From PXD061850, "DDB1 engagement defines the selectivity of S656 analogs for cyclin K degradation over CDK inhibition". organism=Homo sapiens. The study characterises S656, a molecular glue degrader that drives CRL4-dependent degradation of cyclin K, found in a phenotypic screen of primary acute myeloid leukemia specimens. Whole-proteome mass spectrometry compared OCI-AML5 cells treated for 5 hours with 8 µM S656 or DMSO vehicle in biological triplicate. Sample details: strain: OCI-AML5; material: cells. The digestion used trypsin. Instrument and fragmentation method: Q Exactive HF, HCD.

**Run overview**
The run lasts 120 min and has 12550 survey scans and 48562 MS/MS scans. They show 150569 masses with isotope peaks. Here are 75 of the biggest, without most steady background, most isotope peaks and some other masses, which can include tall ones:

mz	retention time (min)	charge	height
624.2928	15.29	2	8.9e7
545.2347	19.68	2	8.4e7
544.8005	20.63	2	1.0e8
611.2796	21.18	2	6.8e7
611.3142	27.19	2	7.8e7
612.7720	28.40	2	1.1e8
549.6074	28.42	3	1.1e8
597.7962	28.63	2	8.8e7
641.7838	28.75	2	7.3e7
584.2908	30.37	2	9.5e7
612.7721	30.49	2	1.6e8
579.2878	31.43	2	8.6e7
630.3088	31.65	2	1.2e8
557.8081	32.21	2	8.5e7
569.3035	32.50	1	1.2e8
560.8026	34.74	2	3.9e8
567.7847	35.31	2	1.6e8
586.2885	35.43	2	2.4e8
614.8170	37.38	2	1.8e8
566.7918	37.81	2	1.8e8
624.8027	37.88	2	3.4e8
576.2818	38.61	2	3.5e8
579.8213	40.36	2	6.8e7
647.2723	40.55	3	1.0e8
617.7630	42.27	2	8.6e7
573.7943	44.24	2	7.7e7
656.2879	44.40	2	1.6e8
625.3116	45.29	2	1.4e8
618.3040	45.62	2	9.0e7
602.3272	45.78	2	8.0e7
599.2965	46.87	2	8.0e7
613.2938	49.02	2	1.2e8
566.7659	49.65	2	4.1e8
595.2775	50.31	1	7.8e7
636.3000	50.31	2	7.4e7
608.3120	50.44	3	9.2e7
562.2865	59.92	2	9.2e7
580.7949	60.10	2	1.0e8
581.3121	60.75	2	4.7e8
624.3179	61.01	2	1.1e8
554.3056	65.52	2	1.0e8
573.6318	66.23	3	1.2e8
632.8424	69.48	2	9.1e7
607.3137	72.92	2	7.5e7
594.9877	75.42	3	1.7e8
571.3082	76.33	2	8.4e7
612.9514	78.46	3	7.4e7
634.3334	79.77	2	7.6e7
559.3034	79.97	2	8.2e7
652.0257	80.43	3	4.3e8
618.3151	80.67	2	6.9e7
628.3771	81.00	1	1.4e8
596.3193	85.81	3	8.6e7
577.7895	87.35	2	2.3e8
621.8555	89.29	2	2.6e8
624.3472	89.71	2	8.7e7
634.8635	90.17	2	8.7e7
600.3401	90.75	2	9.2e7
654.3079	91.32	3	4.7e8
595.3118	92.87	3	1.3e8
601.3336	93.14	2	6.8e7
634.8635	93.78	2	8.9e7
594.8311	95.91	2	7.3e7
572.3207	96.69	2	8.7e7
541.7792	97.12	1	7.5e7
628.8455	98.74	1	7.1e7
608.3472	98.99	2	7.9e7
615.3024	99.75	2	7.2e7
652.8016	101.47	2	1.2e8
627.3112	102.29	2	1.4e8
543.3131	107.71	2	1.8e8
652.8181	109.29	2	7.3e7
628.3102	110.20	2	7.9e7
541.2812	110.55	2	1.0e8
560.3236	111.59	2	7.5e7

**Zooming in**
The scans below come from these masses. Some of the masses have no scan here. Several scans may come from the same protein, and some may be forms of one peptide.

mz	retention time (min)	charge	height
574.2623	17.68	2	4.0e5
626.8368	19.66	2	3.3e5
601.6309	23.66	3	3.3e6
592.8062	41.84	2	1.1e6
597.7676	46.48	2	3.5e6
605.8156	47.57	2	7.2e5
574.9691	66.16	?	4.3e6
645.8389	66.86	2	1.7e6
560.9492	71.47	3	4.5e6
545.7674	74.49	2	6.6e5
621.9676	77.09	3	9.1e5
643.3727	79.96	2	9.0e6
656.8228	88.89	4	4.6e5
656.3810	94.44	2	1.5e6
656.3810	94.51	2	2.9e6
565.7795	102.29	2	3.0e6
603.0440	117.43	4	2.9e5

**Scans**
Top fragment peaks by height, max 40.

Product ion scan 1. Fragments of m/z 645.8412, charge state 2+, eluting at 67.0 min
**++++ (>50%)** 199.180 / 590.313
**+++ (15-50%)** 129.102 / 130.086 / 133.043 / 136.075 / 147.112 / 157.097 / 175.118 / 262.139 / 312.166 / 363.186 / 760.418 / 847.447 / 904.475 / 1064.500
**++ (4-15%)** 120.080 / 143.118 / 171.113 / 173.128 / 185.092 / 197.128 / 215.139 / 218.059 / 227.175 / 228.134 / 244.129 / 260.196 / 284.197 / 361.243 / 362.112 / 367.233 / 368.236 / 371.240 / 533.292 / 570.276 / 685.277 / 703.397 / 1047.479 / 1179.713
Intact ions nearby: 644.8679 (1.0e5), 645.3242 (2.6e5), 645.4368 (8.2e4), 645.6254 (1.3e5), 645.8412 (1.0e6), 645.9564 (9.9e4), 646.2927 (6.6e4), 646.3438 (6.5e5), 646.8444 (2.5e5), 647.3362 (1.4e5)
Proposed peptides:
1) IIC(cam)GSGLGGLTDK [99%]
Protein: Purine nucleoside phosphorylase (PNP, P00491)
Fragment assignments: 199.180 = a(2), 590.313 = y(6), 133.043 = imm(C(cam)), 129.102 = y(1)-H2O, 147.112 = y(1), 1064.500 = y(11), 904.475 = y(10), 363.186 = y(3), 847.447 = y(9), 130.086 = y(1)-NH3, 262.139 = y(2), 760.418 = y(8), 227.175 = b(2), 143.118 = internal-GL-CO, 215.139 = internal-LT, 533.292 = y(5), 197.128 = internal-LT-H2O, 218.059 = internal-C(cam)G, 171.113 = internal-GL, 703.397 = y(7), 1047.479 = y(11)-NH3, 244.129 = y(2)-H2O, 362.112 = internal-C(cam)GSG, 228.134 = internal-GLG

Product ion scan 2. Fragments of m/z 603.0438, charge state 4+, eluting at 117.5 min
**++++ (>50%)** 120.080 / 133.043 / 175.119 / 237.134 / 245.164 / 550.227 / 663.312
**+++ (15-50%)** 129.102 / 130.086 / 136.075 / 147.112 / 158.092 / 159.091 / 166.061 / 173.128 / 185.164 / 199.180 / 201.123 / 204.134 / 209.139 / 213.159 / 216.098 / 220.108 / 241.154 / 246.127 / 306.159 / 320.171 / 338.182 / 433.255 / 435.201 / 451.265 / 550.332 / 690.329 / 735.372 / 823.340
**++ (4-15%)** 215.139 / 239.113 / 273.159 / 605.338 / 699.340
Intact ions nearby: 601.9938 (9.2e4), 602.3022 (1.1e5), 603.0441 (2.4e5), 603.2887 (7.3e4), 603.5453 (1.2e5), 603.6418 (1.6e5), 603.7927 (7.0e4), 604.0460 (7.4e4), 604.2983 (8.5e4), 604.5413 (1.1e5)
Proposed peptides:
1) VHTIVISVQHDEEVC(cam)LDEMR [99%]
Protein: S-adenosylmethionine synthase isoform type-2 (MAT2A, P31153)
Fragment assignments: 237.134 = b(2), 550.227 = y(4), 663.312 = y(5), 133.043 = imm(C(cam)), 175.119 = y(1), 173.128 = internal-IS-CO, 306.159 = y(2), 435.201 = y(3), 823.340 = y(6), 338.182 = b(3), 185.164 = internal-IV-CO, 550.332 = b(5), 451.265 = b(4), 320.171 = b(3)-H2O, 209.139 = a(2), 201.123 = internal-IS, 735.372 = b(13)-H2O²⁺, 213.159 = internal-IV, 158.092 = y(1)-NH3, 433.255 = b(4)-H2O, 239.113 = internal-HT, 215.139 = internal-TI

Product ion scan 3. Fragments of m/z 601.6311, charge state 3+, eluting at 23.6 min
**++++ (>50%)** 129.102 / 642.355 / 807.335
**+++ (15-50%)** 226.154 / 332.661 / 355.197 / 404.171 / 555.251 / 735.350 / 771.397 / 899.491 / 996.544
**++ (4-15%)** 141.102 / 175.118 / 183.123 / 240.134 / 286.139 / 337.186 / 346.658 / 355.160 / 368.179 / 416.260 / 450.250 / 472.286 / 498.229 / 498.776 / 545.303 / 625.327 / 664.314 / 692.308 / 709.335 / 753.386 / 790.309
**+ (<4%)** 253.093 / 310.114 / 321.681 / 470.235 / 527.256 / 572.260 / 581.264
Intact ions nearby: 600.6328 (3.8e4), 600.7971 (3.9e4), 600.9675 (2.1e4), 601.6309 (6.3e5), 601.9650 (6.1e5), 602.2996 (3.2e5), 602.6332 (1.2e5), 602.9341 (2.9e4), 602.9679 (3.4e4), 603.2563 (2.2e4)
Proposed peptides:
1) (+26)-RGEEGHDPKEPEQLR [85%]
2) something unlisted [15%]
Protein: Heterogeneous nuclear ribonucleoprotein A3 (HNRNPA3, P51991)
Fragment assignments: 642.355 = y(5), 807.335 = b(7), 771.397 = y(6), 226.154 = internal-PK, 404.171 = b(7)²⁺, 996.544 = y(8), 555.251 = b(5), 355.197 = internal-PKE, 899.491 = y(7), 175.118 = y(1), 498.776 = y(8)²⁺, 346.658 = b(6)²⁺, 753.386 = y(6)-H2O, 416.260 = y(3), 664.314 = a(6), 692.308 = b(6), 498.229 = b(4), 790.309 = b(7)-NH3, 709.335 = y(12)-NH3²⁺, 355.160 = internal-PEQ, 450.250 = y(7)²⁺, 625.327 = y(5)-NH3, 337.186 = internal-PKE-H2O, 545.303 = y(4), 183.123 = b(1), 581.264 = b(10)²⁺, 321.681 = y(5)²⁺, 253.093 = internal-HD, 572.260 = b(10)-H2O²⁺, 470.235 = a(4), 310.114 = internal-GHD, 527.256 = a(5)

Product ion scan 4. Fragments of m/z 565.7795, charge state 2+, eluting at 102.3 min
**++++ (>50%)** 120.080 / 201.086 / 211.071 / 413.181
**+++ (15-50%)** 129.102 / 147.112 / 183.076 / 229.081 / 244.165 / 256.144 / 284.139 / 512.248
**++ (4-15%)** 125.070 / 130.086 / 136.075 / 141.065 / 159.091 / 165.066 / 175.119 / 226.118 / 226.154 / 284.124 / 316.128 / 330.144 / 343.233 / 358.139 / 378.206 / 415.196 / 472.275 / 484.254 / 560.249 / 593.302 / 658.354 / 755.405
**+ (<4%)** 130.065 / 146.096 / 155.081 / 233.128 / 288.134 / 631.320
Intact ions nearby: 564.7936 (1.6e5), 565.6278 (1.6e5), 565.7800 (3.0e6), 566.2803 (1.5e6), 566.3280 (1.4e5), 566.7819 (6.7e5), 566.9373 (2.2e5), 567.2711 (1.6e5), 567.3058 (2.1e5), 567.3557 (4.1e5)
Proposed peptides:
1) (+26)-DSFPWEVPK [80%]
2) something unlisted [20%]
Protein: S-adenosylmethionine synthase isoform type-2 (MAT2A, P31153), if the peptide is right
Fragment assignments: 413.181 = internal-PWE, 201.086 = a(2), 120.080 = imm(F), 211.071 = b(2)-H2O, 284.139 = internal-PW, 244.165 = y(2), 229.081 = b(2), 256.144 = internal-PW-CO, 512.248 = internal-PWEV, 129.102 = y(1)-H2O, 147.112 = y(1), 755.405 = y(6), 316.128 = internal-WE, 226.154 = y(2)-H2O, 343.233 = y(3), 658.354 = y(5), 560.249 = internal-FPWE, 378.206 = y(6)²⁺, 130.086 = y(1)-NH3, 159.091 = imm(W), 358.139 = b(3)-H2O, 415.196 = internal-WEV, 472.275 = y(4), 288.134 = internal-WE-CO

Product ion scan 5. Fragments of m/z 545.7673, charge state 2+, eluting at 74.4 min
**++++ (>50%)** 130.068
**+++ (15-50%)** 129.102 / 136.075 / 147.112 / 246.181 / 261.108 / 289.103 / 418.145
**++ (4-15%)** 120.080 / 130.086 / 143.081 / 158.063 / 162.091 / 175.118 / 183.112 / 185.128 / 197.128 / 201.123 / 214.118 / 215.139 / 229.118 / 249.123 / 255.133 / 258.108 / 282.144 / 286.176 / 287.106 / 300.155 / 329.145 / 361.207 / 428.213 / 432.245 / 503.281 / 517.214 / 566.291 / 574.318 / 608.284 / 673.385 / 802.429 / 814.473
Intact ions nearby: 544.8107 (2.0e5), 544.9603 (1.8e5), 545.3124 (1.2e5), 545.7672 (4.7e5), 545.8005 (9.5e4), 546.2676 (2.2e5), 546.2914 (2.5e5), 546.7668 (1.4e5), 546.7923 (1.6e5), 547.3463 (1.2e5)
Proposed peptides:
1) (+26)-MMEVAAADVK [90%]
Protein: Cytosolic non-specific dipeptidase (CNDP2, Q96KP4)
Fragment assignments: 130.068 = a(1), 261.108 = a(2), 147.112 = y(1), 246.181 = y(2), 418.145 = b(3), 129.102 = y(1)-H2O, 289.103 = b(2), 329.145 = internal-AAAD, 130.086 = y(1)-NH3, 158.063 = b(1), 574.318 = y(6), 143.081 = internal-AA, 503.281 = y(5), 258.108 = internal-AAD, 517.214 = b(4), 300.155 = internal-EVA, 361.207 = y(3), 201.123 = internal-EV-CO, 673.385 = y(7), 229.118 = internal-EV, 214.118 = internal-AAA, 802.429 = y(8), 432.245 = y(4), 282.144 = internal-EVA-H2O

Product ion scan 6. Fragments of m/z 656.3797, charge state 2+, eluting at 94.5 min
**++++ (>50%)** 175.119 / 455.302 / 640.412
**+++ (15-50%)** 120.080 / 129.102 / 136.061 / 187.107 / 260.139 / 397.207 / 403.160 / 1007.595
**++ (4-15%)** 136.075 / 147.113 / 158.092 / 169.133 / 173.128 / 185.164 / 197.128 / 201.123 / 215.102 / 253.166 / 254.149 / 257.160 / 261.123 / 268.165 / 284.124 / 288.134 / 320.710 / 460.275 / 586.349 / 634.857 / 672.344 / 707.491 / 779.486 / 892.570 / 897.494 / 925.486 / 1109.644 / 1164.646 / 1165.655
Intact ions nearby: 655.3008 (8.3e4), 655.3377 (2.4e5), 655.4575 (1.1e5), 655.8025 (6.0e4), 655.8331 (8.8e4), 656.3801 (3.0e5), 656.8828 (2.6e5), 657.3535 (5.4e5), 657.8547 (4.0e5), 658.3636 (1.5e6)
Proposed peptides:
1) (+26)-NFDLRPGVIVR [85%]
2) something unlisted [15%]
Protein: S-adenosylmethionine synthase isoform type-2 (MAT2A, P31153) (or a close relative)
Fragment assignments: 455.302 = y(8)²⁺, 640.412 = y(6), 175.119 = y(1), 120.080 = imm(F), 260.139 = a(2), 403.160 = b(3), 1007.595 = y(9)-NH3, 892.570 = y(8)-NH3, 925.486 = b(8), 779.486 = y(7)-NH3, 586.349 = y(10)²⁺, 257.160 = y(2)-NH3, 254.149 = internal-PGV, 320.710 = y(6)²⁺, 158.092 = y(1)-NH3, 288.134 = b(2), 897.494 = a(8), 672.344 = b(5)

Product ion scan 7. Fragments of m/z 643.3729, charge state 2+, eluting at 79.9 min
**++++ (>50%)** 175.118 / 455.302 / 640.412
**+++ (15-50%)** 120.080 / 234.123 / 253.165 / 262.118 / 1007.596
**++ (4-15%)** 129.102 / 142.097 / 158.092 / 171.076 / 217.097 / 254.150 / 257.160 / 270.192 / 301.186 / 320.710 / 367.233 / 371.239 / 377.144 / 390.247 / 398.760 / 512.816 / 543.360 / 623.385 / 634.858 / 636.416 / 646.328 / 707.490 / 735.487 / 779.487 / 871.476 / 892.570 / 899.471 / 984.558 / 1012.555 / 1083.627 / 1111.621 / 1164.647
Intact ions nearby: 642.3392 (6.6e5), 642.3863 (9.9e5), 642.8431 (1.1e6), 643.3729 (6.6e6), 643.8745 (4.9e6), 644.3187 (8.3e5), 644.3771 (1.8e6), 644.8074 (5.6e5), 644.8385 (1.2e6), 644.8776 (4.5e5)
Against scan 6, this peptide measures about 26.01 Da lighter. Recurring here: scan 6's y(1), y(6), y(6)²⁺ and y(8)²⁺. Shifted by that mass: scan 6's b(2) to 262.118, b(3) to 377.144, b(5) to 646.328, b(8) to 899.471.
Proposed peptides:
1) NFDLRPGVIVR [99%]
Protein: S-adenosylmethionine synthase isoform type-2 (MAT2A, P31153) (or a close relative)
Fragment assignments: 455.302 = y(8)²⁺, 640.412 = y(6), 175.118 = y(1), 234.123 = a(2), 120.080 = imm(F), 1007.596 = y(9)-NH3, 262.118 = b(2), 1083.627 = a(10), 634.858 = p-NH3²⁺, 377.144 = b(3), 984.558 = a(9), 779.487 = y(7)-NH3, 899.471 = b(8), 892.570 = y(8)-NH3, 158.092 = y(1)-NH3, 1012.555 = b(9), 646.328 = b(5), 257.160 = y(2)-NH3, 871.476 = a(8), 254.150 = internal-PGV, 320.710 = y(6)²⁺, 270.192 = internal-LR, 543.360 = y(5), 367.233 = internal-PGVI, 398.760 = y(7)²⁺, 623.385 = y(6)-NH3, 1111.621 = b(10), 512.816 = y(9)²⁺, 390.247 = y(7)-NH3²⁺

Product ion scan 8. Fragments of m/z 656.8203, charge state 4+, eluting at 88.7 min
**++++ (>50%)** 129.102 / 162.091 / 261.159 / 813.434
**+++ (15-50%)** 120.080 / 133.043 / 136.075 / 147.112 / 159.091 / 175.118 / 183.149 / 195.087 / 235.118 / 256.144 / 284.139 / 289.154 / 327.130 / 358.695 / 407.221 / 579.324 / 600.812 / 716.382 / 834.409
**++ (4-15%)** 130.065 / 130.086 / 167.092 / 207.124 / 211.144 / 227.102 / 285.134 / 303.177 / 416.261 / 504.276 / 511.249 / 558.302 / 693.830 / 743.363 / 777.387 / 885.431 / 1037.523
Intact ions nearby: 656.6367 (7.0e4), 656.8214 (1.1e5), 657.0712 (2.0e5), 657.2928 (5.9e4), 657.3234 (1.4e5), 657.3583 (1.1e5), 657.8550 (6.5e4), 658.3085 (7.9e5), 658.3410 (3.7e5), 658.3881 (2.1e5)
Proposed peptides:
1) (+26)-VYMGHGGKPWVSDFSHPHYLAGR [40%]
2) something unlisted [60%]
Protein: Cytosolic non-specific dipeptidase (CNDP2, Q96KP4), if the peptide is right
Fragment assignments: 261.159 = a(2), 813.434 = y(7), 136.075 = imm(Y), 579.324 = y(5), 120.080 = imm(F), 159.091 = imm(W), 284.139 = internal-PW, 235.118 = internal-HP, 289.154 = b(2), 358.695 = y(6)²⁺, 195.087 = internal-GH, 175.118 = y(1), 716.382 = y(6), 256.144 = internal-PW-CO, 407.221 = y(7)²⁺, 416.261 = y(4), 693.830 = y(12)²⁺, 743.363 = y(13)²⁺, 207.124 = internal-HP-CO, 167.092 = internal-GH-CO, 1037.523 = y(9), 303.177 = y(3)

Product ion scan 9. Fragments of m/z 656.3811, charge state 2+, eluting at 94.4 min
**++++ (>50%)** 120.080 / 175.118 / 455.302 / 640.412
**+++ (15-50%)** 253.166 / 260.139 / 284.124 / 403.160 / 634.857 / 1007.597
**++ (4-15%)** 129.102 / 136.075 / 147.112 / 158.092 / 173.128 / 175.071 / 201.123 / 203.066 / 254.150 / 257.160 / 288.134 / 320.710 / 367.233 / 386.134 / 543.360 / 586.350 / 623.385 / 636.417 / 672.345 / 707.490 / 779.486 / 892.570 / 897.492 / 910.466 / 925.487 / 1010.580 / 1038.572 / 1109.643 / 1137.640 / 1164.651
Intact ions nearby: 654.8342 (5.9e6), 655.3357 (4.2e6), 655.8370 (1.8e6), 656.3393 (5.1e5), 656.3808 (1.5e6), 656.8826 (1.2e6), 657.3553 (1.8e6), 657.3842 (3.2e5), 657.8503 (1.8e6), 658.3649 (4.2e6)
Same precursor as scan 6 and at about the same time. The peaks in common include scan 6's b(3), b(5), b(8), y(1), y(6), y(6)²⁺, y(8)²⁺ and y(10)²⁺.
Proposed peptides:
1) (+26)-NFDLRPGVIVR [85%]
2) something unlisted [15%]
Protein: S-adenosylmethionine synthase isoform type-2 (MAT2A, P31153) (or a close relative)
Fragment assignments: 455.302 = y(8)²⁺, 640.412 = y(6), 175.118 = y(1), 120.080 = imm(F), 1007.597 = y(9)-NH3, 260.139 = a(2), 403.160 = b(3), 1109.643 = a(10), 892.570 = y(8)-NH3, 158.092 = y(1)-NH3, 779.486 = y(7)-NH3, 925.487 = b(8), 586.350 = y(10)²⁺, 1010.580 = a(9), 254.150 = internal-PGV, 672.345 = b(5), 1038.572 = b(9), 257.160 = y(2)-NH3, 288.134 = b(2), 897.492 = a(8), 386.134 = b(3)-NH3, 367.233 = internal-PGVI, 320.710 = y(6)²⁺, 1137.640 = b(10), 623.385 = y(6)-NH3, 543.360 = y(5)

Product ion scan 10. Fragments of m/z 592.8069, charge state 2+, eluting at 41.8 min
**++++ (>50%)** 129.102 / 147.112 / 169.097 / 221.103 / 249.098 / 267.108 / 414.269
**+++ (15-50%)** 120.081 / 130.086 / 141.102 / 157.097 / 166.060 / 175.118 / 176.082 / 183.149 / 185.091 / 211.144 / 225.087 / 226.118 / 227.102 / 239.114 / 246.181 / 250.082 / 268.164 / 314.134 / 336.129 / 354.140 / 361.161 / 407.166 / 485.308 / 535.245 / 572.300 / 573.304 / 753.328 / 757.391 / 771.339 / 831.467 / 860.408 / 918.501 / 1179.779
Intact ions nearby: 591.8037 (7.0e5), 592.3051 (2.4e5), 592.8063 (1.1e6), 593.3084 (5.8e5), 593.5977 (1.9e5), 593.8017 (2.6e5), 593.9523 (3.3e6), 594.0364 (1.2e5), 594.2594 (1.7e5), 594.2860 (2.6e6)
Proposed peptides:
1) EHSAFQAPAVK [99%]
Protein: Translocating chain-associated membrane protein 1 (TRAM1, Q15629)
Fragment assignments: 414.269 = y(4), 267.108 = b(2), 249.098 = b(2)-H2O, 147.112 = y(1), 169.097 = internal-AP, 129.102 = y(1)-H2O, 130.086 = y(1)-NH3, 246.181 = y(2), 336.129 = b(3)-H2O, 120.081 = imm(F), 918.501 = y(9), 407.166 = b(4)-H2O, 485.308 = y(5), 354.140 = b(3), 753.328 = b(7)-H2O, 771.339 = b(7), 831.467 = y(8), 239.114 = a(2), 268.164 = internal-PAV, 141.102 = internal-AP-CO

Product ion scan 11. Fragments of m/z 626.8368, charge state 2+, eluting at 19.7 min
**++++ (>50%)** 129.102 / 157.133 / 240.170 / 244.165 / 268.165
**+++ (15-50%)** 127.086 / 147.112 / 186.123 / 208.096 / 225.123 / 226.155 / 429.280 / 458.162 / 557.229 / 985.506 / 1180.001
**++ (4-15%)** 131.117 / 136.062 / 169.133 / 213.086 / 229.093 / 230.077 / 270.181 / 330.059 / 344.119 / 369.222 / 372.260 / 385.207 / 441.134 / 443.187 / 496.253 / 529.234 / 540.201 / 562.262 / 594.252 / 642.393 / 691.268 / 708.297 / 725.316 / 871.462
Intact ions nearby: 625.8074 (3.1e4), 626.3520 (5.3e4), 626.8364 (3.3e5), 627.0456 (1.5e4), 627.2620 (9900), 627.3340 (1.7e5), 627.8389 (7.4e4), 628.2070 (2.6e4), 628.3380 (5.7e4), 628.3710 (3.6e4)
Proposed peptides:
1) (+26)-IQNNDNVGKPK [90%]
Protein: Serine/arginine-rich splicing factor 4 (SRSF4, Q08170)
Fragment assignments: 244.165 = y(2), 129.102 = y(1)-H2O, 240.170 = a(2), 268.165 = b(2), 186.123 = internal-GK, 226.155 = y(2)-H2O, 147.112 = y(1), 985.506 = y(9), 429.280 = y(4), 458.162 = internal-NNDN, 344.119 = internal-NND, 708.297 = b(6)-NH3, 230.077 = internal-ND, 443.187 = internal-NDNV, 725.316 = b(6), 642.393 = y(6), 871.462 = y(8), 229.093 = internal-NN, 372.260 = y(3), 594.252 = b(5)-NH3, 496.253 = b(4)

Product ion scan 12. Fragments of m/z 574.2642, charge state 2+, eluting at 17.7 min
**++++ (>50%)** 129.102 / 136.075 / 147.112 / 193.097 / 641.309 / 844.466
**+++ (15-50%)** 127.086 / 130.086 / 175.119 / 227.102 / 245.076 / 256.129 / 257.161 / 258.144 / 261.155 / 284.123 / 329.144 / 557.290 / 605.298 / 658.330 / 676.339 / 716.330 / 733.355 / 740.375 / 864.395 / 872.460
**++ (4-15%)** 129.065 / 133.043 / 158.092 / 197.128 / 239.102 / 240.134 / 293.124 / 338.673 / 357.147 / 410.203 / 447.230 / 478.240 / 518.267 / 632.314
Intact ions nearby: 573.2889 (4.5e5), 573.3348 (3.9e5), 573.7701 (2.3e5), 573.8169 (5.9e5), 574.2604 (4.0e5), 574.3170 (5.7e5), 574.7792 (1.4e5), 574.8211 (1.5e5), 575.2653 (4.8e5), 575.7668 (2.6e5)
Proposed peptides:
1) (+26)-QEMQSAGSQR [85%]
2) something unlisted [15%]
Protein: Heterogeneous nuclear ribonucleoprotein A3 (HNRNPA3, P51991)
Fragment assignments: 175.119 = y(1), 605.298 = y(6), 716.330 = y(7)-NH3, 864.395 = y(8), 284.123 = b(2), 256.129 = a(2), 127.086 = a(1), 733.355 = y(7), 447.230 = y(4), 158.092 = y(1)-NH3, 518.267 = y(5)

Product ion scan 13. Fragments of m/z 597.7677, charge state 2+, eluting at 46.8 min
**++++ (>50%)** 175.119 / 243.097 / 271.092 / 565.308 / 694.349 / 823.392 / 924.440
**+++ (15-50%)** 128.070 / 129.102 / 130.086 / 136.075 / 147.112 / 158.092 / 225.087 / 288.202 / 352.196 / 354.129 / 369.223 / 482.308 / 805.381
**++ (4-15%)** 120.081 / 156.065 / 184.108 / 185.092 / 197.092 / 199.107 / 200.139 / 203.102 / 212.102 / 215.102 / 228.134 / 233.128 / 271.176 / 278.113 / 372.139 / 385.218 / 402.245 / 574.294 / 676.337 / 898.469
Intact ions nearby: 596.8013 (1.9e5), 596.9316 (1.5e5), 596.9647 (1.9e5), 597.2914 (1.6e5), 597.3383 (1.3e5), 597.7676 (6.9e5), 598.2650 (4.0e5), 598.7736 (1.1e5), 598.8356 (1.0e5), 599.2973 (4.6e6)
Proposed peptides:
1) (+26)-EDTEEYNLR [90%]
Protein: Heterogeneous nuclear ribonucleoprotein A3 (HNRNPA3, P51991)
Fragment assignments: 243.097 = a(2), 271.092 = b(2), 175.119 = y(1), 694.349 = y(5), 565.308 = y(4), 823.392 = y(6), 924.440 = y(7), 136.075 = imm(Y), 128.070 = a(1), 805.381 = y(6)-H2O, 354.129 = b(3)-H2O, 158.092 = y(1)-NH3, 288.202 = y(2), 156.065 = b(1), 676.337 = y(5)-H2O, 402.245 = y(3), 278.113 = internal-YN, 372.139 = b(3), 271.176 = y(2)-NH3, 228.134 = internal-NL, 385.218 = y(3)-NH3, 200.139 = internal-NL-CO

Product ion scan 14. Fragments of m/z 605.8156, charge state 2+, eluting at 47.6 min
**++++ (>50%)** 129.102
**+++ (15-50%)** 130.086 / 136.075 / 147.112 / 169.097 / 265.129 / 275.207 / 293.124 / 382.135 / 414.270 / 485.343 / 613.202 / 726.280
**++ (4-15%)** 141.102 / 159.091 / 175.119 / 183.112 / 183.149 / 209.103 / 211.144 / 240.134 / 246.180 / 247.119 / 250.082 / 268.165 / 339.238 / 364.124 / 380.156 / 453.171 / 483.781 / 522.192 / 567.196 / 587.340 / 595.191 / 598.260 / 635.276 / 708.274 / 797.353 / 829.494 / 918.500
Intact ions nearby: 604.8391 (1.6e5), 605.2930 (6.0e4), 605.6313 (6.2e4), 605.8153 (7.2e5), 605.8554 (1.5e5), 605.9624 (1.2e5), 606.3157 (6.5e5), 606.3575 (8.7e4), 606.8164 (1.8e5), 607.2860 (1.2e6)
Against scan 10, the neutral mass is about 26.02 Da heavier. Shared peaks include that scan's y(1), y(2), y(4) and y(9). Moved by the same mass: that scan's b(2) to 293.124, b(3) to 380.156, b(7) to 797.353.
Proposed peptides:
1) (+26)-EHSAFQAPAVK [80%]
2) something unlisted [20%]
Protein: Translocating chain-associated membrane protein 1 (TRAM1, Q15629), if the peptide is right
Fragment assignments: 129.102 = y(1)-H2O, 147.112 = y(1), 130.086 = y(1)-NH3, 414.270 = y(4), 293.124 = b(2), 265.129 = a(2), 797.353 = b(7), 240.134 = internal-APA, 246.180 = y(2), 268.165 = internal-PAV, 598.260 = b(5), 380.156 = b(3), 918.500 = y(9)

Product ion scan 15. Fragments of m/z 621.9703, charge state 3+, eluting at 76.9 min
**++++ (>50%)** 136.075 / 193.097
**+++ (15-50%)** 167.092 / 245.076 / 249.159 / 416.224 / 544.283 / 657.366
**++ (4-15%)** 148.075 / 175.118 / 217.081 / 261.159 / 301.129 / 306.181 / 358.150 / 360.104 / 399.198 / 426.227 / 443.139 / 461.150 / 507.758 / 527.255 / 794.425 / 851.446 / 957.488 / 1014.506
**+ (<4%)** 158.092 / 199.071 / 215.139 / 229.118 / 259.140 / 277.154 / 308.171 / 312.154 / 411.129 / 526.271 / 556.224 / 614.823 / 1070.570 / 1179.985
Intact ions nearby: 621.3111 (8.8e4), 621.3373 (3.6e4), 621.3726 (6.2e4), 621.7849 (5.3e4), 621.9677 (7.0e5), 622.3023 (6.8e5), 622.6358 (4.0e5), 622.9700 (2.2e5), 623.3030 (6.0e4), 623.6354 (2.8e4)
Proposed peptides:
1) YLDEDTIYH(cam)LQPSGR [90%]
Protein: S-adenosylmethionine synthase isoform type-2 (MAT2A, P31153)
Fragment assignments: 136.075 = imm(Y), 416.224 = y(4), 657.366 = y(6), 249.159 = a(2), 245.076 = internal-DE, 544.283 = y(5), 1014.506 = y(8), 851.446 = y(7), 217.081 = internal-DT, 175.118 = y(1), 461.150 = internal-DEDT, 360.104 = internal-DED, 527.255 = y(5)-NH3, 426.227 = y(7)²⁺, 358.150 = internal-YH(cam), 399.198 = y(4)-NH3, 507.758 = y(8)²⁺, 229.118 = internal-LD, 158.092 = y(1)-NH3, 614.823 = y(10)²⁺, 259.140 = b(2)-H2O, 215.139 = internal-TI, 308.171 = internal-H(cam)L, 526.271 = y(5)-H2O, 277.154 = b(2), 199.071 = internal-DT-H2O

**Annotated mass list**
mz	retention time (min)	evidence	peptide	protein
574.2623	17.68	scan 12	(+26)-QEMQSAGSQR	HNRNPA3
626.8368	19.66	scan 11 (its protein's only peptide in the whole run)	(+26)-IQNNDNVGKPK	SRSF4 (rests on one peptide)
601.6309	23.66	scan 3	(+26)-RGEEGHDPKEPEQLR	HNRNPA3
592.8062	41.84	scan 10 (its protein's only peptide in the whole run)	EHSAFQAPAVK	TRAM1 (rests on one peptide)
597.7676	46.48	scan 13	(+26)-EDTEEYNLR	HNRNPA3
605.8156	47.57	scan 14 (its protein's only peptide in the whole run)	(+26)-EHSAFQAPAVK (uncertain)	TRAM1, if the peptide is right (rests on one peptide)
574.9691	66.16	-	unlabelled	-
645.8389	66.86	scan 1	IIC(cam)GSGLGGLTDK	PNP
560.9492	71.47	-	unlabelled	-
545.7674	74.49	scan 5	(+26)-MMEVAAADVK	CNDP2
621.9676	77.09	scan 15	YLDEDTIYH(cam)LQPSGR	MAT2A
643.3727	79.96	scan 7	NFDLRPGVIVR	MAT2A (or a close relative)
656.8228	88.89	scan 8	(+26)-VYMGHGGKPWVSDFSHPHYLAGR (only a guess)	CNDP2, if the peptide is right
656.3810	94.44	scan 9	(+26)-NFDLRPGVIVR	MAT2A (or a close relative)
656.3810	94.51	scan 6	(+26)-NFDLRPGVIVR	MAT2A (or a close relative)
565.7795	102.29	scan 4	(+26)-DSFPWEVPK (uncertain)	MAT2A, if the peptide is right
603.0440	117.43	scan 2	VHTIVISVQHDEEVC(cam)LDEMR	MAT2A

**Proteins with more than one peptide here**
- Scans 2, 6, 7, 9 and 15: 3 peptides of S-adenosylmethionine synthase isoform type-2 (MAT2A, P31153). These scans cover residues 200-219, 235-249 and 352-362 of its 395 residues. 1 of the peptides could also come from a close relative. Scan 4 may belong here too.
- Scans 3, 12 and 13: 3 peptides of Heterogeneous nuclear ribonucleoprotein A3 (HNRNPA3, P51991). These scans cover residues 21-35, 135-143 and 205-214 of its 378 residues.